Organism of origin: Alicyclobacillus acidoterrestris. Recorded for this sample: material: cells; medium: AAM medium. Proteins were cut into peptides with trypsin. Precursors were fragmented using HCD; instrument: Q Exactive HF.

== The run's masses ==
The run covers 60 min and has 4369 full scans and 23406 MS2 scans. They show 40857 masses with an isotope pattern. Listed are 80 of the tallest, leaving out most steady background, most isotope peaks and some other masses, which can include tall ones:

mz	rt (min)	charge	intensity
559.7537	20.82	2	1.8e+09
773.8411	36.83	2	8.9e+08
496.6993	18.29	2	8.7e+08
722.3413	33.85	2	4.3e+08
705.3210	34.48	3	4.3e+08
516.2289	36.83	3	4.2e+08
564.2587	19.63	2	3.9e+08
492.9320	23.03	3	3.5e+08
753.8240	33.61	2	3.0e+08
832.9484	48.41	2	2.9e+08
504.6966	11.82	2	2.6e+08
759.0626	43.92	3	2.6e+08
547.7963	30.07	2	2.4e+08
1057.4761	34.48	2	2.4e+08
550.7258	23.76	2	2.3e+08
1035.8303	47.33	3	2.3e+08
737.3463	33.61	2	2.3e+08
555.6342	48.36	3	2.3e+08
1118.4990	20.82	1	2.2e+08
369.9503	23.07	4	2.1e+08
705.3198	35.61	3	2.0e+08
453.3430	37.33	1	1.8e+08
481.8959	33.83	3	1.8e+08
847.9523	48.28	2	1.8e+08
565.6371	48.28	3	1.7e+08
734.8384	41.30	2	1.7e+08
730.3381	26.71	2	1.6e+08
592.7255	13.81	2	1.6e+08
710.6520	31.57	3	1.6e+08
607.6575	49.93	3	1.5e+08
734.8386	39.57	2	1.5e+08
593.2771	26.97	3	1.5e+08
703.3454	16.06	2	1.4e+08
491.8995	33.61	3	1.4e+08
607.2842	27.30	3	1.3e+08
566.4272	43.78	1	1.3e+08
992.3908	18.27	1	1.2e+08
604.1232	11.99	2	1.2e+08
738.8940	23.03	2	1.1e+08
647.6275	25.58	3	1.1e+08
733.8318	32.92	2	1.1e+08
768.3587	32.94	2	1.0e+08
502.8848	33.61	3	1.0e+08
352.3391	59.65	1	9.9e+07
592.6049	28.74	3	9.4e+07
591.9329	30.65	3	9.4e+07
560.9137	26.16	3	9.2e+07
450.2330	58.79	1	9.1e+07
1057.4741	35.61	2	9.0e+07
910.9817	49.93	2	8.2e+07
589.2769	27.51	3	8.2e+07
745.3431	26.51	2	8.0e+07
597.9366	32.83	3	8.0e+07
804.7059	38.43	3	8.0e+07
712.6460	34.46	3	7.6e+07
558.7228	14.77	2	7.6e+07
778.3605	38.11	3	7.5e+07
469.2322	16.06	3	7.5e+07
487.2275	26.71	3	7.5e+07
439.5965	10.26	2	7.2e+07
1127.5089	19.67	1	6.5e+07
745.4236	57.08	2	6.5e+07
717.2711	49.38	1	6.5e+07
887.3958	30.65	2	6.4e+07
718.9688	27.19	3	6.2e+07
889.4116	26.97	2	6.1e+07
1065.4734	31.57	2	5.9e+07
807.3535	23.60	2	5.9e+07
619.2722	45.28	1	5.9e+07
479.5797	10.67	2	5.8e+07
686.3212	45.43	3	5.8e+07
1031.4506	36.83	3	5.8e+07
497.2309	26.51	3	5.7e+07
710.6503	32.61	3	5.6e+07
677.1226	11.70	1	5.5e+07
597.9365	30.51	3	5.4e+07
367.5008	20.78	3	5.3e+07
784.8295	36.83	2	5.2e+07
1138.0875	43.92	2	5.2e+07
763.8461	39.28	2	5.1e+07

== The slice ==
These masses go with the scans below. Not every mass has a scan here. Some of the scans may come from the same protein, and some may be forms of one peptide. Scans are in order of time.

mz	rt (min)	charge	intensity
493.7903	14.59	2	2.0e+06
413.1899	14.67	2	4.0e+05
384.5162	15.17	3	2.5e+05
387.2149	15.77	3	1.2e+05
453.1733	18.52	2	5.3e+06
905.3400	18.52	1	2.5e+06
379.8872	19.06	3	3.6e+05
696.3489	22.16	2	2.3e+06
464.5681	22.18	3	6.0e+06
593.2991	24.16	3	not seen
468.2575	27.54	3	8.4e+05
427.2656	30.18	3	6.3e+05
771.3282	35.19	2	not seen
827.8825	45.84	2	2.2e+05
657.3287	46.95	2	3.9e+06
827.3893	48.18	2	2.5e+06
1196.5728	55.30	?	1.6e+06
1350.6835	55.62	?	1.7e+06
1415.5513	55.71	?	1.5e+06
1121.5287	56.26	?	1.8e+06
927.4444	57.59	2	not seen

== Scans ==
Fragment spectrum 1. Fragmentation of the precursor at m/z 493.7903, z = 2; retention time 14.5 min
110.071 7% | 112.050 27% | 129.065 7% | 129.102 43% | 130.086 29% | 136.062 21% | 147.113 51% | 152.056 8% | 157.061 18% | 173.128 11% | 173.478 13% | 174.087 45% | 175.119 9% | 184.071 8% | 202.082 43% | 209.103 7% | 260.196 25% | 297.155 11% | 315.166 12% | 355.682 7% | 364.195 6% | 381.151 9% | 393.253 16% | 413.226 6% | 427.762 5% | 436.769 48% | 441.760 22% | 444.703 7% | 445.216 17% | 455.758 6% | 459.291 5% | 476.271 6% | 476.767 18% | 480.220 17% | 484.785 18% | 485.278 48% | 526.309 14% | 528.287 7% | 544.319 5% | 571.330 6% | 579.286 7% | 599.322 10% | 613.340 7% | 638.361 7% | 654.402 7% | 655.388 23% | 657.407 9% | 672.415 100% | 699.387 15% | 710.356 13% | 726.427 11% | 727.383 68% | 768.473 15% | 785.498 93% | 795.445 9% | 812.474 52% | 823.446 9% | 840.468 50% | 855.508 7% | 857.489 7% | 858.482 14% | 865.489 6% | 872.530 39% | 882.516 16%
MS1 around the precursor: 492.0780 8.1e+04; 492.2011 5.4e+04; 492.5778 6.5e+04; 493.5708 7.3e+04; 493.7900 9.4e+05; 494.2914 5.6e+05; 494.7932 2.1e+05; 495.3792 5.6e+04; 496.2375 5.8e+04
Fragment annotation:
mz,ion
672.42,y6
785.50,y7
727.38,b7
812.47,a8
147.11,y1
840.47,b8
485.28,precursor-NH3++
436.77,y8++
174.09,a2
129.10,y1-H2O
202.08,b2
872.53,y8
130.09,y1-NH3
260.20,y2
655.39,y6-NH3
484.79,precursor-H2O++
393.25,y7++
768.47,y7-NH3
699.39,a7
710.36,b7-NH3
315.17,b3
297.16,b3-H2O
599.32,b6
823.45,b8-NH3
184.07,b2-H2O
855.51,y8-NH3
355.68,b7-NH3++
528.29,b5
364.20,b7++
413.23,internal GRAQ
571.33,a6
427.76,y8-H2O++
459.29,y4
Matches:
* NSLGRAQLK (confidence 99%)
Source protein: Large ribosomal subunit protein uL13 (rplM, T0D837)

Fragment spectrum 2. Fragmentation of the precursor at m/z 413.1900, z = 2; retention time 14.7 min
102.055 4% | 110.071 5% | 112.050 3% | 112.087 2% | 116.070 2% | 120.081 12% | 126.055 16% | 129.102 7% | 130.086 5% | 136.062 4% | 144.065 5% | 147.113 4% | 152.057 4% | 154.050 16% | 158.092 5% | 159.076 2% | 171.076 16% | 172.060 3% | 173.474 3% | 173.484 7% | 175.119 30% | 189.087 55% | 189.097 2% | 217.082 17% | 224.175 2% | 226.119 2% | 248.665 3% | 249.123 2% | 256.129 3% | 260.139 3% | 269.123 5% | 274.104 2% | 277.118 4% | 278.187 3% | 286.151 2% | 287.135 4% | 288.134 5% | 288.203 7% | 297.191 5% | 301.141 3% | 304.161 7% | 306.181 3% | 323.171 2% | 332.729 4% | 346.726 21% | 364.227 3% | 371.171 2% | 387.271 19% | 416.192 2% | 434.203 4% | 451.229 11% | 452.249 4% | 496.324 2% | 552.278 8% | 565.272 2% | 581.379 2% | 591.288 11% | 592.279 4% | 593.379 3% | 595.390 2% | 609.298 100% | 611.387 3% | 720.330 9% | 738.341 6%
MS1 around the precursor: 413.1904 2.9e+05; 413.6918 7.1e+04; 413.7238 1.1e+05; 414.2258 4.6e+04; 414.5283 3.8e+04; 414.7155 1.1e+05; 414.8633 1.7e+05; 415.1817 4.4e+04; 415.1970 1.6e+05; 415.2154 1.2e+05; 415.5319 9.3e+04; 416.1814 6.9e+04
Fragment annotation:
mz,ion
609.30,y5
189.09,a2
175.12,y1
217.08,b2
120.08,immonium F
591.29,y5-H2O
451.23,y3
720.33,y6-H2O
552.28,y4
304.16,y2
738.34,y6
158.09,y1-NH3
434.20,y3-NH3
277.12,internal FE
102.06,immonium E
287.14,y2-NH3
159.08,internal GT
274.10,b3
286.15,y2-H2O
112.09,immonium R-NH3
249.12,internal TF
Matches:
* SEGTFER (confidence 99%)
Source protein: 2,3-bisphosphoglycerate-independent phosphoglycerate mutase (gpmI, T0D0V9)

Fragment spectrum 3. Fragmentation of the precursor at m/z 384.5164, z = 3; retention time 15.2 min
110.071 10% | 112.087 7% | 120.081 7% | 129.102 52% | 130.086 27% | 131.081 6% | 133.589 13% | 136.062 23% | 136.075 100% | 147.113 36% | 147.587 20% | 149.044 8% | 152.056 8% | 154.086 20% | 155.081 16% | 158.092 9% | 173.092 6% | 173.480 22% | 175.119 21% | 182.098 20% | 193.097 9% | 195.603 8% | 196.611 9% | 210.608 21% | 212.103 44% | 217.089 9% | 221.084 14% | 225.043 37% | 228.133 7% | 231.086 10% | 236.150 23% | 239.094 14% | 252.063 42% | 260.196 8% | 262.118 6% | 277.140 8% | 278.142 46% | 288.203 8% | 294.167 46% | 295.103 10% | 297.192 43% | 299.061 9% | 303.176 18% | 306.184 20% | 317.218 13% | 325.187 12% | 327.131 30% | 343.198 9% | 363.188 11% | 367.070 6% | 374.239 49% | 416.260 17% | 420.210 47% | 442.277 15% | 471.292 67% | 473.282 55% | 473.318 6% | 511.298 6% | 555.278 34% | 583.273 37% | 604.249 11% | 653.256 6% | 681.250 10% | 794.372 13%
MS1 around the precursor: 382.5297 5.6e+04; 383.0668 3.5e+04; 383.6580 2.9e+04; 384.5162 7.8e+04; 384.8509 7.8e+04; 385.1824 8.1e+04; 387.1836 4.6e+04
Fragment annotation:
mz,ion
136.08,immonium Y
471.29,y5
129.10,y1-H2O
374.24,y4
420.21,b4-H3PO4
294.17,b2
212.10,internal PGG
583.27,b5-H3PO4
147.11,y1
130.09,y1-NH3
236.15,y5++
210.61,b4-H3PO4++
147.59,b2++
182.10,b3-H3PO4++
155.08,internal PG
794.37,b8-H3PO4
317.22,y3
325.19,internal PGGL
363.19,b3-H3PO4
231.09,b3++
681.25,b5
110.07,immonium H
260.20,y2
277.14,b2-NH3
112.09,immonium R-NH3
228.13,internal GGL
653.26,a5
Matches:
* RHS[Phospho]GYPGGLK (confidence 99%)
Source protein: Large ribosomal subunit protein uL13 (rplM, T0D837)

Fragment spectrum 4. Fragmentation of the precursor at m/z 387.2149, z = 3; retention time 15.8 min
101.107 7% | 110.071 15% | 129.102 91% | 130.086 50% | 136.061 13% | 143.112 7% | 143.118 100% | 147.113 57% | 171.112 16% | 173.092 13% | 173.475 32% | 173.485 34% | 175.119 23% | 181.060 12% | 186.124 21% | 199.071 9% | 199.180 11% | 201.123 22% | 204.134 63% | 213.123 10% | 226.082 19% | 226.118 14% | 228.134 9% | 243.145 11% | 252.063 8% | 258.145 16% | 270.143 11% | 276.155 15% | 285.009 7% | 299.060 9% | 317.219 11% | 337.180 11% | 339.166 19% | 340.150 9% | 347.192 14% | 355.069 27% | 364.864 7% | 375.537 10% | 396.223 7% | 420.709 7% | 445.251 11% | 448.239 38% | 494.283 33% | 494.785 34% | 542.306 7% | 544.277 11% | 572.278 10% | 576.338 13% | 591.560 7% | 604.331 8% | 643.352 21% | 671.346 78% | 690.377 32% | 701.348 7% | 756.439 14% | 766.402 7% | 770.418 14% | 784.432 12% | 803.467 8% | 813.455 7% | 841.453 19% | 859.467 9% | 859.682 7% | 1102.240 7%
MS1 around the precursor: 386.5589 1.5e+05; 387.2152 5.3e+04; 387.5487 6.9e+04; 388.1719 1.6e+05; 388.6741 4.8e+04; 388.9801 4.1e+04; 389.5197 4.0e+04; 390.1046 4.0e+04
Fragment annotation:
mz,ion
129.10,y1-H2O
147.11,y1
130.09,y1-NH3
448.24,y4
690.38,y6
226.08,b2-H2O
339.17,b3-H2O
258.15,y2-H2O
276.16,y2
347.19,y3
576.34,y5
337.18,y6-NH3++
340.15,b3-NH3
803.47,y7
101.11,immonium K
Matches:
* QDLINKTAEK (confidence 99%)
Source protein: HU family DNA-binding protein (K1I37_18000, T0CV03)

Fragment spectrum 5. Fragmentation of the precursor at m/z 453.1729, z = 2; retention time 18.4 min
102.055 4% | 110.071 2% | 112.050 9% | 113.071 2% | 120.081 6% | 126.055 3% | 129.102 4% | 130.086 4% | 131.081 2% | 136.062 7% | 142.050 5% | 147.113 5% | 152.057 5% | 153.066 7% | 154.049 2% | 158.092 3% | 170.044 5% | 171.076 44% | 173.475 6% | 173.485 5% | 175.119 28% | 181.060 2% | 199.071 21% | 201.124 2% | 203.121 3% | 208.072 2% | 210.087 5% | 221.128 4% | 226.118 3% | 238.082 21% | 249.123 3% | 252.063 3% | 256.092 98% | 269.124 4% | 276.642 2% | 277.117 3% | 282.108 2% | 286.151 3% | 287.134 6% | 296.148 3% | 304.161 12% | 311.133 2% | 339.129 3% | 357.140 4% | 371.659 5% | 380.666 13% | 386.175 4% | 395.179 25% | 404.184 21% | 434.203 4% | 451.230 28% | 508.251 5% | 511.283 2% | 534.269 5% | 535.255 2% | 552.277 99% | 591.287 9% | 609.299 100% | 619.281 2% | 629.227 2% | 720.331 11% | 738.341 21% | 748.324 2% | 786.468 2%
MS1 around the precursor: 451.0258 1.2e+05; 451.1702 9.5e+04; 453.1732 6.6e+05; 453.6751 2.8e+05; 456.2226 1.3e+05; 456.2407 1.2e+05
Relative to scan 2, this peptide measures about 79.97 Da heavier. Shared peaks include that scan's y1, y2, y3, y4, y5 and y6.
Fragment annotation:
mz,ion
609.30,y5
552.28,y4
256.09,b3-H3PO4
175.12,y1
451.23,y3
199.07,b2-H3PO4
738.34,y6
404.18,precursor-H3PO4++
304.16,y2
720.33,y6-H2O
591.29,y5-H2O
120.08,immonium F
287.13,y2-NH3
534.27,y4-H2O
357.14,b4-H3PO4
434.20,y3-NH3
221.13,internal TF-CO
102.06,immonium E
249.12,internal TF
296.15,y5-H2O++
286.15,y2-H2O
158.09,y1-NH3
277.12,internal FE
535.26,y4-NH3
276.64,y4++
Matches:
* S[Phospho]EGTFER (confidence 99%)
Source protein: 2,3-bisphosphoglycerate-independent phosphoglycerate mutase (gpmI, T0D0V9)

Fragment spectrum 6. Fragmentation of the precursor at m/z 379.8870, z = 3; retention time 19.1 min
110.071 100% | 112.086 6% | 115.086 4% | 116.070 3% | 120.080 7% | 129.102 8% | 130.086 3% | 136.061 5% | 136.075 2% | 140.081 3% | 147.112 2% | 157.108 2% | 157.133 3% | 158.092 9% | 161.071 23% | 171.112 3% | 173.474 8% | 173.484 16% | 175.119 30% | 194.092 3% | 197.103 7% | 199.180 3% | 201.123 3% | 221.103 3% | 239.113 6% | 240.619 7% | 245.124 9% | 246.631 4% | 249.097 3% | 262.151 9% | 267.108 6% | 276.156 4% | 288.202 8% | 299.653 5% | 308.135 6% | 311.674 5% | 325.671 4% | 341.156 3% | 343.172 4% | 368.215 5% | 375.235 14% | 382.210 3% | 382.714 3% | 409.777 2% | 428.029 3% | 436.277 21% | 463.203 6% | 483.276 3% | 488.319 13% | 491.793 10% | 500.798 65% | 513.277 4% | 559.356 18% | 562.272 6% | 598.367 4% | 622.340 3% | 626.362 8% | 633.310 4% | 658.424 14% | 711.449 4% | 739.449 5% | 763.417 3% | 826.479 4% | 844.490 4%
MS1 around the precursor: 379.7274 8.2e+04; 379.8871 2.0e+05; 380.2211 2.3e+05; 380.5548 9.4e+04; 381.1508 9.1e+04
Fragment annotation:
mz,ion
110.07,immonium H
500.80,y9++
175.12,y1
436.28,y8++
559.36,y5
658.42,y6
375.24,y3
488.32,y4
491.79,y9-H2O++
262.15,y2
158.09,y1-NH3
245.12,y2-NH3
240.62,b4++
463.20,b4-NH3
239.11,a2
267.11,b2
112.09,immonium R-NH3
562.27,b5-NH3
343.17,internal EGR
325.67,b6++
633.31,b6-NH3
201.12,internal LS
249.10,b2-H2O
763.42,b7
382.21,b7++
171.11,internal VA
157.11,y1-H2O
Matches:
* HEGRVALLSR (confidence 99%)
Source protein: 3-isopropylmalate dehydratase small subunit (leuD, T0BXI3)

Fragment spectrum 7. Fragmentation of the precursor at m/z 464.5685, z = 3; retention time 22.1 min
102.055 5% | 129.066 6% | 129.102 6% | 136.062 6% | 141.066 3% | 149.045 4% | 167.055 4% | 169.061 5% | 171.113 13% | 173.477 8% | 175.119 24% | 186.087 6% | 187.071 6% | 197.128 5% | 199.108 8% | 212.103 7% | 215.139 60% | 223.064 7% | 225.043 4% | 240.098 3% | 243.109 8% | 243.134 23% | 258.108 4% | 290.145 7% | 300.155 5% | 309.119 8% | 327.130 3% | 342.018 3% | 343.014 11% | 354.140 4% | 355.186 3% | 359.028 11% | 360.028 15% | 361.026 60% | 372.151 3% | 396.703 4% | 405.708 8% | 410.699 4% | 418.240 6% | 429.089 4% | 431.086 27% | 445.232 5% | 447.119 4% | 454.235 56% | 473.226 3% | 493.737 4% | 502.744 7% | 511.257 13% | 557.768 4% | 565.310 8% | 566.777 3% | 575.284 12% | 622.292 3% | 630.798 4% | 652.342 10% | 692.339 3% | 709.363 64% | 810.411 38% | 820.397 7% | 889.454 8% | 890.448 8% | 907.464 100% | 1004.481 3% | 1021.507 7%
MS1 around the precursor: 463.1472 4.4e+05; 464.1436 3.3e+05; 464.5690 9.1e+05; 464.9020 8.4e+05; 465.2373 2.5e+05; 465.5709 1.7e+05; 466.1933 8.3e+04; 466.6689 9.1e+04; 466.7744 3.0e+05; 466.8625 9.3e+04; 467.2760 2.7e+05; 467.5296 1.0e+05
Fragment annotation:
mz,ion
907.46,y8
709.36,y6
215.14,a2
454.24,y8++
810.41,y7
175.12,y1
243.13,b2
171.11,internal PT-CO
511.26,y9++
575.28,y11++
652.34,y5
889.45,y8-H2O
243.11,internal GAN
565.31,y4
405.71,y7++
199.11,internal PT
1021.51,y9
290.15,y2
502.74,y9-NH3++
212.10,internal NP
418.24,y3
186.09,internal AN
129.07,internal GA
187.07,internal EG
102.06,immonium E
300.16,b3
445.23,y8-H2O++
169.06,internal EG-H2O
258.11,internal EGA
630.80,y12-H2O++
396.70,y7-H2O++
372.15,internal EGAN
692.34,y6-NH3
355.19,y6++
240.10,internal EGA-H2O
566.78,y11-NH3++
1004.48,y9-NH3
Matches:
* LEGANPTGSFKDR (confidence 99%)
Source protein: Threonine synthase (thrC, T0DF64)

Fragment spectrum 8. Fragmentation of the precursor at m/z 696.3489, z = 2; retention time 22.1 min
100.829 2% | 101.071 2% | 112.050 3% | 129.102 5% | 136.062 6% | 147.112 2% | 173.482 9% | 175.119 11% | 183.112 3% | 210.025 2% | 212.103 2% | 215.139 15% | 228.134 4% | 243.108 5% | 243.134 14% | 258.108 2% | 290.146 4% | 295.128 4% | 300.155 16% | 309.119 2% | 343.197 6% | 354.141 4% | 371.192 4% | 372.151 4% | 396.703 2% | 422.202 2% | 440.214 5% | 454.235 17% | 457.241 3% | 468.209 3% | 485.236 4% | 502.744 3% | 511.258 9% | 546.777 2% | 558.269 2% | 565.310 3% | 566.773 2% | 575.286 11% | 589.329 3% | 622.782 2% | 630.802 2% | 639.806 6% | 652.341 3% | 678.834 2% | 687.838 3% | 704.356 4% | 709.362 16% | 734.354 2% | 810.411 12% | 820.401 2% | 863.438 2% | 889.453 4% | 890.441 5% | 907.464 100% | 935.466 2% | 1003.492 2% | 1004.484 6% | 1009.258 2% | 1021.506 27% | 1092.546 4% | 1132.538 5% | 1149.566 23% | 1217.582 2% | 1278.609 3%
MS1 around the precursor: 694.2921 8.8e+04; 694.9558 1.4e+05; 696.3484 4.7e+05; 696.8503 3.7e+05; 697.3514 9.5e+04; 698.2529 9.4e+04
The same neutral mass as scan 7, in a different charge state and at about the same time. Recurring here: that scan's y5, y6, y7, y8, y8++, y9, y9++ and y11++.
Fragment annotation:
mz,ion
907.46,y8
1021.51,y9
1149.57,y11
454.24,y8++
300.16,b3
709.36,y6
215.14,a2
243.13,b2
810.41,y7
575.29,y11++
175.12,y1
511.26,y9++
639.81,y12++
343.20,a4
1004.48,y9-NH3
1132.54,y11-NH3
890.44,y8-NH3
243.11,internal GAN
485.24,b5
371.19,b4
372.15,internal EGAN
1092.55,y10
290.15,y2
889.45,y8-H2O
502.74,y9-NH3++
687.84,precursor-NH3++
565.31,y4
468.21,b5-NH3
457.24,a5
652.34,y5
1278.61,y12
630.80,y12-H2O++
258.11,internal EGA
1003.49,y9-H2O
212.10,internal NP
566.77,y11-NH3++
396.70,y7-H2O++
1217.58,b12
546.78,y10++
Matches:
* LEGANPTGSFKDR (confidence 99%)
Source protein: Threonine synthase (thrC, T0DF64)

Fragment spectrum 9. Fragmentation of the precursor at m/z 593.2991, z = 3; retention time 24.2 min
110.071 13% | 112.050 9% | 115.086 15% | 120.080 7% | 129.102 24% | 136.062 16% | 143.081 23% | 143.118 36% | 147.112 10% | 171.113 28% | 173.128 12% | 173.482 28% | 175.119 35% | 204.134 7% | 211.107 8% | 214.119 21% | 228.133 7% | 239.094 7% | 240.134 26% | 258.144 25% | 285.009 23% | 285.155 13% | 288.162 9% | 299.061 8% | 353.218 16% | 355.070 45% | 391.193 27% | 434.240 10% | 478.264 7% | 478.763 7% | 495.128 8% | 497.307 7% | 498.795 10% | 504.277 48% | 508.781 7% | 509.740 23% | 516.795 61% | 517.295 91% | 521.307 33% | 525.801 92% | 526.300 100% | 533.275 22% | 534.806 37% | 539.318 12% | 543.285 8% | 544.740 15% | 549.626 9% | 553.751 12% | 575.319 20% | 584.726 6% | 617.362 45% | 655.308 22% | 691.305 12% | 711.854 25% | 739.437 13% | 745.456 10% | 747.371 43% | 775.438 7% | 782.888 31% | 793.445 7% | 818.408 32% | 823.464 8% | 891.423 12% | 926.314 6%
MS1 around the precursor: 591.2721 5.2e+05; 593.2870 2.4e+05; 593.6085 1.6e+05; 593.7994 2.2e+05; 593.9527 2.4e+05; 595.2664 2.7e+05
Fragment annotation:
mz,ion
747.37,y13++
175.12,y1
818.41,y15++
782.89,y14++
711.85,y12++
143.08,b2
655.31,y11++
533.28,y9++
214.12,b3
115.09,a2
285.16,b4
Matches:
* AAAAAIEDGRTTYTPNR (confidence 90%)
Source protein: Aminotransferase (K1I37_02605, T0CSX2)

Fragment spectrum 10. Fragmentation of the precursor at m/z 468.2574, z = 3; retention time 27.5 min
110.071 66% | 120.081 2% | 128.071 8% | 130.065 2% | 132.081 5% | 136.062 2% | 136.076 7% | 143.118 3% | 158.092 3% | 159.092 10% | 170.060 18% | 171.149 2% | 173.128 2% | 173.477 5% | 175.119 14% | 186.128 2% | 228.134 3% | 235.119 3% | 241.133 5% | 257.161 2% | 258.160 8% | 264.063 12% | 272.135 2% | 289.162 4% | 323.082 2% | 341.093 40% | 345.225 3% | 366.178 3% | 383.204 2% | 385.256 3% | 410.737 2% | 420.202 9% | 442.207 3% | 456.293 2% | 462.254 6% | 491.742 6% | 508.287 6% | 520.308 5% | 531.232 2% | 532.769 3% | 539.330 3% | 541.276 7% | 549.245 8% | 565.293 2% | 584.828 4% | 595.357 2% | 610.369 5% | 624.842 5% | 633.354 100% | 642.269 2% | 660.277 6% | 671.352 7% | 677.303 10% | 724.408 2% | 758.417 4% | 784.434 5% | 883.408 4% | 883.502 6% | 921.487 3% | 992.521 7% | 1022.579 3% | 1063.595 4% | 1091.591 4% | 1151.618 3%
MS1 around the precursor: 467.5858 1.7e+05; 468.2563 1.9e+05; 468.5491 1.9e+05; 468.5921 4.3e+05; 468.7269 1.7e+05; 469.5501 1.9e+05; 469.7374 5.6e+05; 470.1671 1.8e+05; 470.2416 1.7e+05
Fragment annotation:
mz,ion
633.35,y10++
110.07,immonium H
175.12,y1
136.08,immonium Y
671.35,y5
462.25,precursor-H2O+++
508.29,y4
883.50,y7
520.31,y8++
784.43,y6
624.84,y10-NH3++
584.83,y9++
758.42,internal PERVLY
158.09,y1-NH3
1022.58,y8-NH3
1151.62,y9-NH3
235.12,b2
345.23,y3
595.36,internal PERVL
257.16,y2-NH3
383.20,internal PER
565.29,b9++
Matches:
* HPERVLYYAVR (confidence 99%)
Source protein: Large ribosomal subunit protein uL13 (rplM, T0D837)

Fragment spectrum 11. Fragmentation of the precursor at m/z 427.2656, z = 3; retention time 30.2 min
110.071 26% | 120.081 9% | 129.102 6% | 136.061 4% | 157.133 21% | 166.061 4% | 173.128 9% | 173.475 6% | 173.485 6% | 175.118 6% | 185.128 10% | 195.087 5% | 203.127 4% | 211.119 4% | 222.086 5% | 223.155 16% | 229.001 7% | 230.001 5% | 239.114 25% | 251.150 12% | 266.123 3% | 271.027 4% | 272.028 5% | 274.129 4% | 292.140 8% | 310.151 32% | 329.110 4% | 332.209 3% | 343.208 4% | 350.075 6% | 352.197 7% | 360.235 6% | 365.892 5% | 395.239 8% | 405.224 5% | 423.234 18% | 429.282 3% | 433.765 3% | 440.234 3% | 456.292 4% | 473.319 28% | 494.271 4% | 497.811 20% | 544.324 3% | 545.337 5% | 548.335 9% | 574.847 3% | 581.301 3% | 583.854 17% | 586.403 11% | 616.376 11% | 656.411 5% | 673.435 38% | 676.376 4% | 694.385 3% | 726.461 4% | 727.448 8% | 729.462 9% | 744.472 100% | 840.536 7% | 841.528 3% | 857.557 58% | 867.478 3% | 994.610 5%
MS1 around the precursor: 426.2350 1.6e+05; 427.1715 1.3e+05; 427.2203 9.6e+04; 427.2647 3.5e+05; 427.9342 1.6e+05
Fragment annotation:
mz,ion
744.47,y7
857.56,y8
673.44,y6
310.15,internal ATH
473.32,y4
110.07,immonium H
239.11,internal TH
157.13,a2
497.81,y9++
423.23,b4
583.85,y11++
223.16,internal HI-CO
251.15,internal HI
586.40,y5
185.13,b2
548.34,y10++
292.14,internal ATH-H2O
395.24,a4
727.45,y7-NH3
352.20,internal THI
840.54,y8-NH3
360.24,y3
129.10,y1-H2O
405.22,b4-H2O
365.89,y10+++
656.41,y6-NH3
994.61,y9
676.38,b7-H2O
726.46,y7-H2O
211.12,internal TH-CO
343.21,y3-NH3
456.29,y4-NH3
574.85,y11-H2O++
429.28,y8++
332.21,y9+++
694.39,b7
Matches:
* LATHIASILRGK (confidence 99%)
Source protein: Large ribosomal subunit protein uL13 (rplM, T0D837)

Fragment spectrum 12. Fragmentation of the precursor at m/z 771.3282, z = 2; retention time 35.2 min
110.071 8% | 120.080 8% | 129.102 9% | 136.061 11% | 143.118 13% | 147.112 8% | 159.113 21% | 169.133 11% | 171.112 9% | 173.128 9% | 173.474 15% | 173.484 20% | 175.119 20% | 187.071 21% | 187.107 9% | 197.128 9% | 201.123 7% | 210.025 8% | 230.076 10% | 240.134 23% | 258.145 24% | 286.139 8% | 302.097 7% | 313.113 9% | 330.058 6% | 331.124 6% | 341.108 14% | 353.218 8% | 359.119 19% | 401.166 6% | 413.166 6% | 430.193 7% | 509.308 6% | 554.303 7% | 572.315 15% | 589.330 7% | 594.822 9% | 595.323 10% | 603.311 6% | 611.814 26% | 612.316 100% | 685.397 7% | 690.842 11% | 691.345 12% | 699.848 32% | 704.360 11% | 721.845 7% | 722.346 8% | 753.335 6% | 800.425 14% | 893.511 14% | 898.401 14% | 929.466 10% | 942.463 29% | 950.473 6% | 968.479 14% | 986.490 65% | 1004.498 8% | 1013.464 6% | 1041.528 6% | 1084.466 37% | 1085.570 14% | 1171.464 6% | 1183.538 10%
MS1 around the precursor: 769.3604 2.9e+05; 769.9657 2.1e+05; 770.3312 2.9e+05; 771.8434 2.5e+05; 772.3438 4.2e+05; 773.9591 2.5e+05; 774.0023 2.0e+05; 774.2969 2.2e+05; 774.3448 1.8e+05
Fragment annotation:
mz,ion
986.49,y9-H3PO4
1084.47,y9
175.12,y1
359.12,b4
572.32,y5-H3PO4
898.40,y7
800.43,y7-H3PO4
341.11,b4-H2O
1183.54,y10
929.47,y8-H3PO4
230.08,b3
286.14,internal GEV
685.40,y6-H3PO4
302.10,internal DGE
331.12,a4
401.17,internal DGEV
Matches:
* GDGEVGEDITS[Phospho]NIR (confidence 55%)
* GDGEVGEDIT[Phospho]SNIR (confidence 40%)
Source protein: DNA ligase (ligA, A0A9E6ZX46)

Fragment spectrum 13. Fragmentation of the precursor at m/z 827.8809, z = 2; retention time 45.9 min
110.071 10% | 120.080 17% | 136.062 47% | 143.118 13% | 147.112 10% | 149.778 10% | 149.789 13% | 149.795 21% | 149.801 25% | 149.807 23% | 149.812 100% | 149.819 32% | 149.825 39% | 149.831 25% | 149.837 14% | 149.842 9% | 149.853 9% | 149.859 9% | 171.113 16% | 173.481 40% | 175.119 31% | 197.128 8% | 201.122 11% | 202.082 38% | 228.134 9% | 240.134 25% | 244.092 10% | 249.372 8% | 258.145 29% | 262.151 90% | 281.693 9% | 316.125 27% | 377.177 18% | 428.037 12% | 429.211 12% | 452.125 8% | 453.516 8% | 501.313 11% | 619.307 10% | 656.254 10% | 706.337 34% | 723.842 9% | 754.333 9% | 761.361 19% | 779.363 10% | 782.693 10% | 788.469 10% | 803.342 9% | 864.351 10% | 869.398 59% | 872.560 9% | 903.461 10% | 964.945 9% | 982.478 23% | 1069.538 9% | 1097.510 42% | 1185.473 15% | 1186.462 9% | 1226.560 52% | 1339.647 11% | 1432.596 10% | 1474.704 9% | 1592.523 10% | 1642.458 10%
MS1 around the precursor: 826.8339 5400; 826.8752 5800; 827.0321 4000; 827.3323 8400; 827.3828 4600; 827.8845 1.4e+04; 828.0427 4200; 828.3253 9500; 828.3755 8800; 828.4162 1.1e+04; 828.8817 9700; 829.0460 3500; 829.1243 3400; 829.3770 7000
Fragment annotation:
mz,ion
262.15,y2
869.40,y7
1226.56,y10
1097.51,y9
202.08,b2
706.34,y6
175.12,y1
316.13,b3
982.48,y8
377.18,y3
429.21,b4
1339.65,y11
656.25,b6-NH3
619.31,y5
Matches:
* SNNLEDIYSELN[Deamidated]SR (confidence 99%)
Source protein: Uncharacterized protein (K1I37_02080, T0CFM8)

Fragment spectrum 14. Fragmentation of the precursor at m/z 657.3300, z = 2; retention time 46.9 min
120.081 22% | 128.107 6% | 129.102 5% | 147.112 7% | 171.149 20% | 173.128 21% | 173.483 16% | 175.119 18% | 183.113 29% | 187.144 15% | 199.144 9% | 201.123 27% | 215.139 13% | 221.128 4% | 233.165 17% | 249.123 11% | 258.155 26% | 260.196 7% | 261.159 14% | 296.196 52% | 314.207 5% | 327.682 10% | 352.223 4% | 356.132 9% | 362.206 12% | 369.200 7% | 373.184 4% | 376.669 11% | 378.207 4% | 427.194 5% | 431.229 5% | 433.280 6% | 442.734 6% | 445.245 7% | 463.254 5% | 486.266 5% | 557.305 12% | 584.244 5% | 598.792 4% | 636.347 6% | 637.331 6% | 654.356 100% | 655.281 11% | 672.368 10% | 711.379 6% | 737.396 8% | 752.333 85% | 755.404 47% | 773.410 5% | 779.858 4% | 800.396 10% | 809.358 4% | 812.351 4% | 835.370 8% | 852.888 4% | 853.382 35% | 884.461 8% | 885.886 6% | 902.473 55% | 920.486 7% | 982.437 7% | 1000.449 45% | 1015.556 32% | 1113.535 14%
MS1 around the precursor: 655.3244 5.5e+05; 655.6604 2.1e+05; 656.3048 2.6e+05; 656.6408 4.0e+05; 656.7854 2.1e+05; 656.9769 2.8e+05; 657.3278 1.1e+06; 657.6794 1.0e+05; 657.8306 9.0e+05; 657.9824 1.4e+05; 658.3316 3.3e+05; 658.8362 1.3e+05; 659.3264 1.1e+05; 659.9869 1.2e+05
Fragment annotation:
mz,ion
654.36,y6-H3PO4
752.33,y6
902.47,y8-H3PO4
296.20,b3-H2O
755.40,y7-H3PO4
1000.45,y8
853.38,y7
1015.56,y9-H3PO4
183.11,b2-H2O
201.12,b2
258.16,y2-H3PO4
120.08,immonium F
173.13,a2
175.12,y1
233.17,internal LF-CO
187.14,internal TL-CO
1113.54,y9
261.16,internal LF
215.14,internal TL
362.21,internal TLF
557.31,y5-H3PO4
655.28,y5
376.67,y6++
249.12,internal FT
327.68,y6-H3PO4++
356.13,y2
835.37,y7-H2O
982.44,y8-H2O
486.27,y4-H3PO4
427.19,y7++
463.25,internal TLFT
314.21,b3
584.24,y4
221.13,internal FT-CO
373.18,y3-H3PO4
378.21,y7-H3PO4++
598.79,y10-H2O++
Matches:
* VTLFTPAIDT[Phospho]R (confidence 99%)
Source protein: Thymidine kinase (tdk, T0CAI2)

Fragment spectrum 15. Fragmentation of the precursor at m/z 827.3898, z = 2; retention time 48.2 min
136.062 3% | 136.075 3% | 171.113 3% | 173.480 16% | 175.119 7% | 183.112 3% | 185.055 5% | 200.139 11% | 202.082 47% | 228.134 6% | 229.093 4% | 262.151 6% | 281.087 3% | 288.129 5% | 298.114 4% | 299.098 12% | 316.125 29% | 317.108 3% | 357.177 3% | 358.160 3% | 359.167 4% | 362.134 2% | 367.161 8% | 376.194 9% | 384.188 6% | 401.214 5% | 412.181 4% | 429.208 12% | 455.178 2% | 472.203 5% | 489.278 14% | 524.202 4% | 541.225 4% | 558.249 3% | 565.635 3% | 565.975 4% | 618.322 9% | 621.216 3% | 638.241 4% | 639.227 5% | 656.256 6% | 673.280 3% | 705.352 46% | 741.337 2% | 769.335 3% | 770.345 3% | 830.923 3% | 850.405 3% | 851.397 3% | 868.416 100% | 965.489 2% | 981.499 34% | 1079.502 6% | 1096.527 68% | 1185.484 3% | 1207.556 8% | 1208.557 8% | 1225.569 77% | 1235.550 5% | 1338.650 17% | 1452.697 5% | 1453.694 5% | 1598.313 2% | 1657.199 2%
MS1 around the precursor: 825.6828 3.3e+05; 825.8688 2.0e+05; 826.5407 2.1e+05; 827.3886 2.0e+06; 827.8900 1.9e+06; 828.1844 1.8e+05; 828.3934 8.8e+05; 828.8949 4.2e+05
Relative to scan 13, this peptide measures about 0.98 Da lighter. The peaks in common include scan 13's b2, b3, b4, y1 and y2. Moved by the same mass: scan 13's y3 to 376.19, y5 to 618.32, y6 to 705.35, y7 to 868.42, y8 to 981.50.
Fragment annotation:
mz,ion
868.42,y7
1225.57,y10
1096.53,y9
202.08,b2
705.35,y6
981.50,y8
316.13,b3
1338.65,y11
489.28,y4
299.10,b3-NH3
429.21,b4
200.14,internal NL-CO
618.32,y5
376.19,y3
1208.56,y10-H2O iso1
1207.56,y10-H2O
175.12,y1
228.13,internal NL
656.26,b6-NH3
262.15,y2
1079.50,y9-NH3
401.21,a4
185.06,b2-NH3
472.20,internal NLED
1453.69,y12 iso1
1452.70,y12
288.13,a3
229.09,internal NN
412.18,b4-NH3
298.11,b3-H2O
359.17,y3-NH3
541.23,b5-NH3
850.41,y7-H2O
673.28,b6
851.40,y7-NH3
357.18,internal NLE
358.16,internal LED
769.34,b7-NH3
136.08,immonium Y
558.25,b5
Matches:
* SNNLEDIYSELNSR (confidence 99%)
Source protein: Uncharacterized protein (K1I37_02080, T0CFM8)

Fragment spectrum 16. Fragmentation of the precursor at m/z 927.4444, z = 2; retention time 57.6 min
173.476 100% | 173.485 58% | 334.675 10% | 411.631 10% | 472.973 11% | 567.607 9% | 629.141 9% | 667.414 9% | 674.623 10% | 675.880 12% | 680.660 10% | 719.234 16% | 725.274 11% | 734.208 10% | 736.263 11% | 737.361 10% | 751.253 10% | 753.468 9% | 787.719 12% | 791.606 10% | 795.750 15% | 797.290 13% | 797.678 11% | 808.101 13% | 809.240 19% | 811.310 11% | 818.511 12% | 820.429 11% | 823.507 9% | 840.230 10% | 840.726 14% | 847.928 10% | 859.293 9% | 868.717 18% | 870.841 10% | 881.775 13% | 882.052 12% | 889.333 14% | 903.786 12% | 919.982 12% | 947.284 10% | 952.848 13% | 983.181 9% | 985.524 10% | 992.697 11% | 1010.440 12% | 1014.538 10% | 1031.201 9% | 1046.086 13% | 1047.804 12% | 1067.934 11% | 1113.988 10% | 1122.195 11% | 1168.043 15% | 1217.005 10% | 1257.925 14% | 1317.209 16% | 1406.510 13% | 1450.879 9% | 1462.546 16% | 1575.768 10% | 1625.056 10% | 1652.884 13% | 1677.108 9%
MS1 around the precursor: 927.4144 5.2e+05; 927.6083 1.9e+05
Fragment annotation: none made
Matches: unassigned

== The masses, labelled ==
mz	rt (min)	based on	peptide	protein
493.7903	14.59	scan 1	NSLGRAQLK	rplM
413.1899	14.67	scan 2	SEGTFER	gpmI
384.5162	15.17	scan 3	RHS[Phospho]GYPGGLK	rplM
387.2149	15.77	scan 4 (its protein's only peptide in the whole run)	QDLINKTAEK	HU family DNA-binding protein (T0CV03) (rests on one peptide)
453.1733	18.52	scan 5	S[Phospho]EGTFER	gpmI
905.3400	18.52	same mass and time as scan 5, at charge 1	S[Phospho]EGTFER	gpmI
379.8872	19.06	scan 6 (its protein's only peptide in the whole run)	HEGRVALLSR	leuD (rests on one peptide)
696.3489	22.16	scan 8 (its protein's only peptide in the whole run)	LEGANPTGSFKDR	thrC (rests on one peptide)
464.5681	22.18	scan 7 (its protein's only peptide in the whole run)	LEGANPTGSFKDR	thrC (rests on one peptide)
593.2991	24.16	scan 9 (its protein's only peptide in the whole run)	AAAAAIEDGRTTYTPNR	Aminotransferase (T0CSX2) (rests on one peptide)
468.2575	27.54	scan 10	HPERVLYYAVR	rplM
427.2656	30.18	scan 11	LATHIASILRGK	rplM
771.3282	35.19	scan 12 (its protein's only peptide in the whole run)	GDGEVGEDITS[Phospho]NIR (site uncertain)	ligA (rests on one peptide)
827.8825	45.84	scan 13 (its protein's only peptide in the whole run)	SNNLEDIYSELN[Deamidated]SR	Uncharacterized protein (T0CFM8) (rests on one peptide)
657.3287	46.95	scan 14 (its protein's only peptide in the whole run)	VTLFTPAIDT[Phospho]R	tdk (rests on one peptide)
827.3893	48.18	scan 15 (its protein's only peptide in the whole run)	SNNLEDIYSELNSR	Uncharacterized protein (T0CFM8) (rests on one peptide)
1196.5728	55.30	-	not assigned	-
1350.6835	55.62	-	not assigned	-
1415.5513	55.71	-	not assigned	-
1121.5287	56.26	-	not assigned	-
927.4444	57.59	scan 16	not assigned	-

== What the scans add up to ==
- Scans 1, 3, 10 and 11: 4 peptides of Large ribosomal subunit protein uL13 (rplM, T0D837). These scans cover residues 29-40, 77-86, 97-107 and 113-121 of its 147 residues.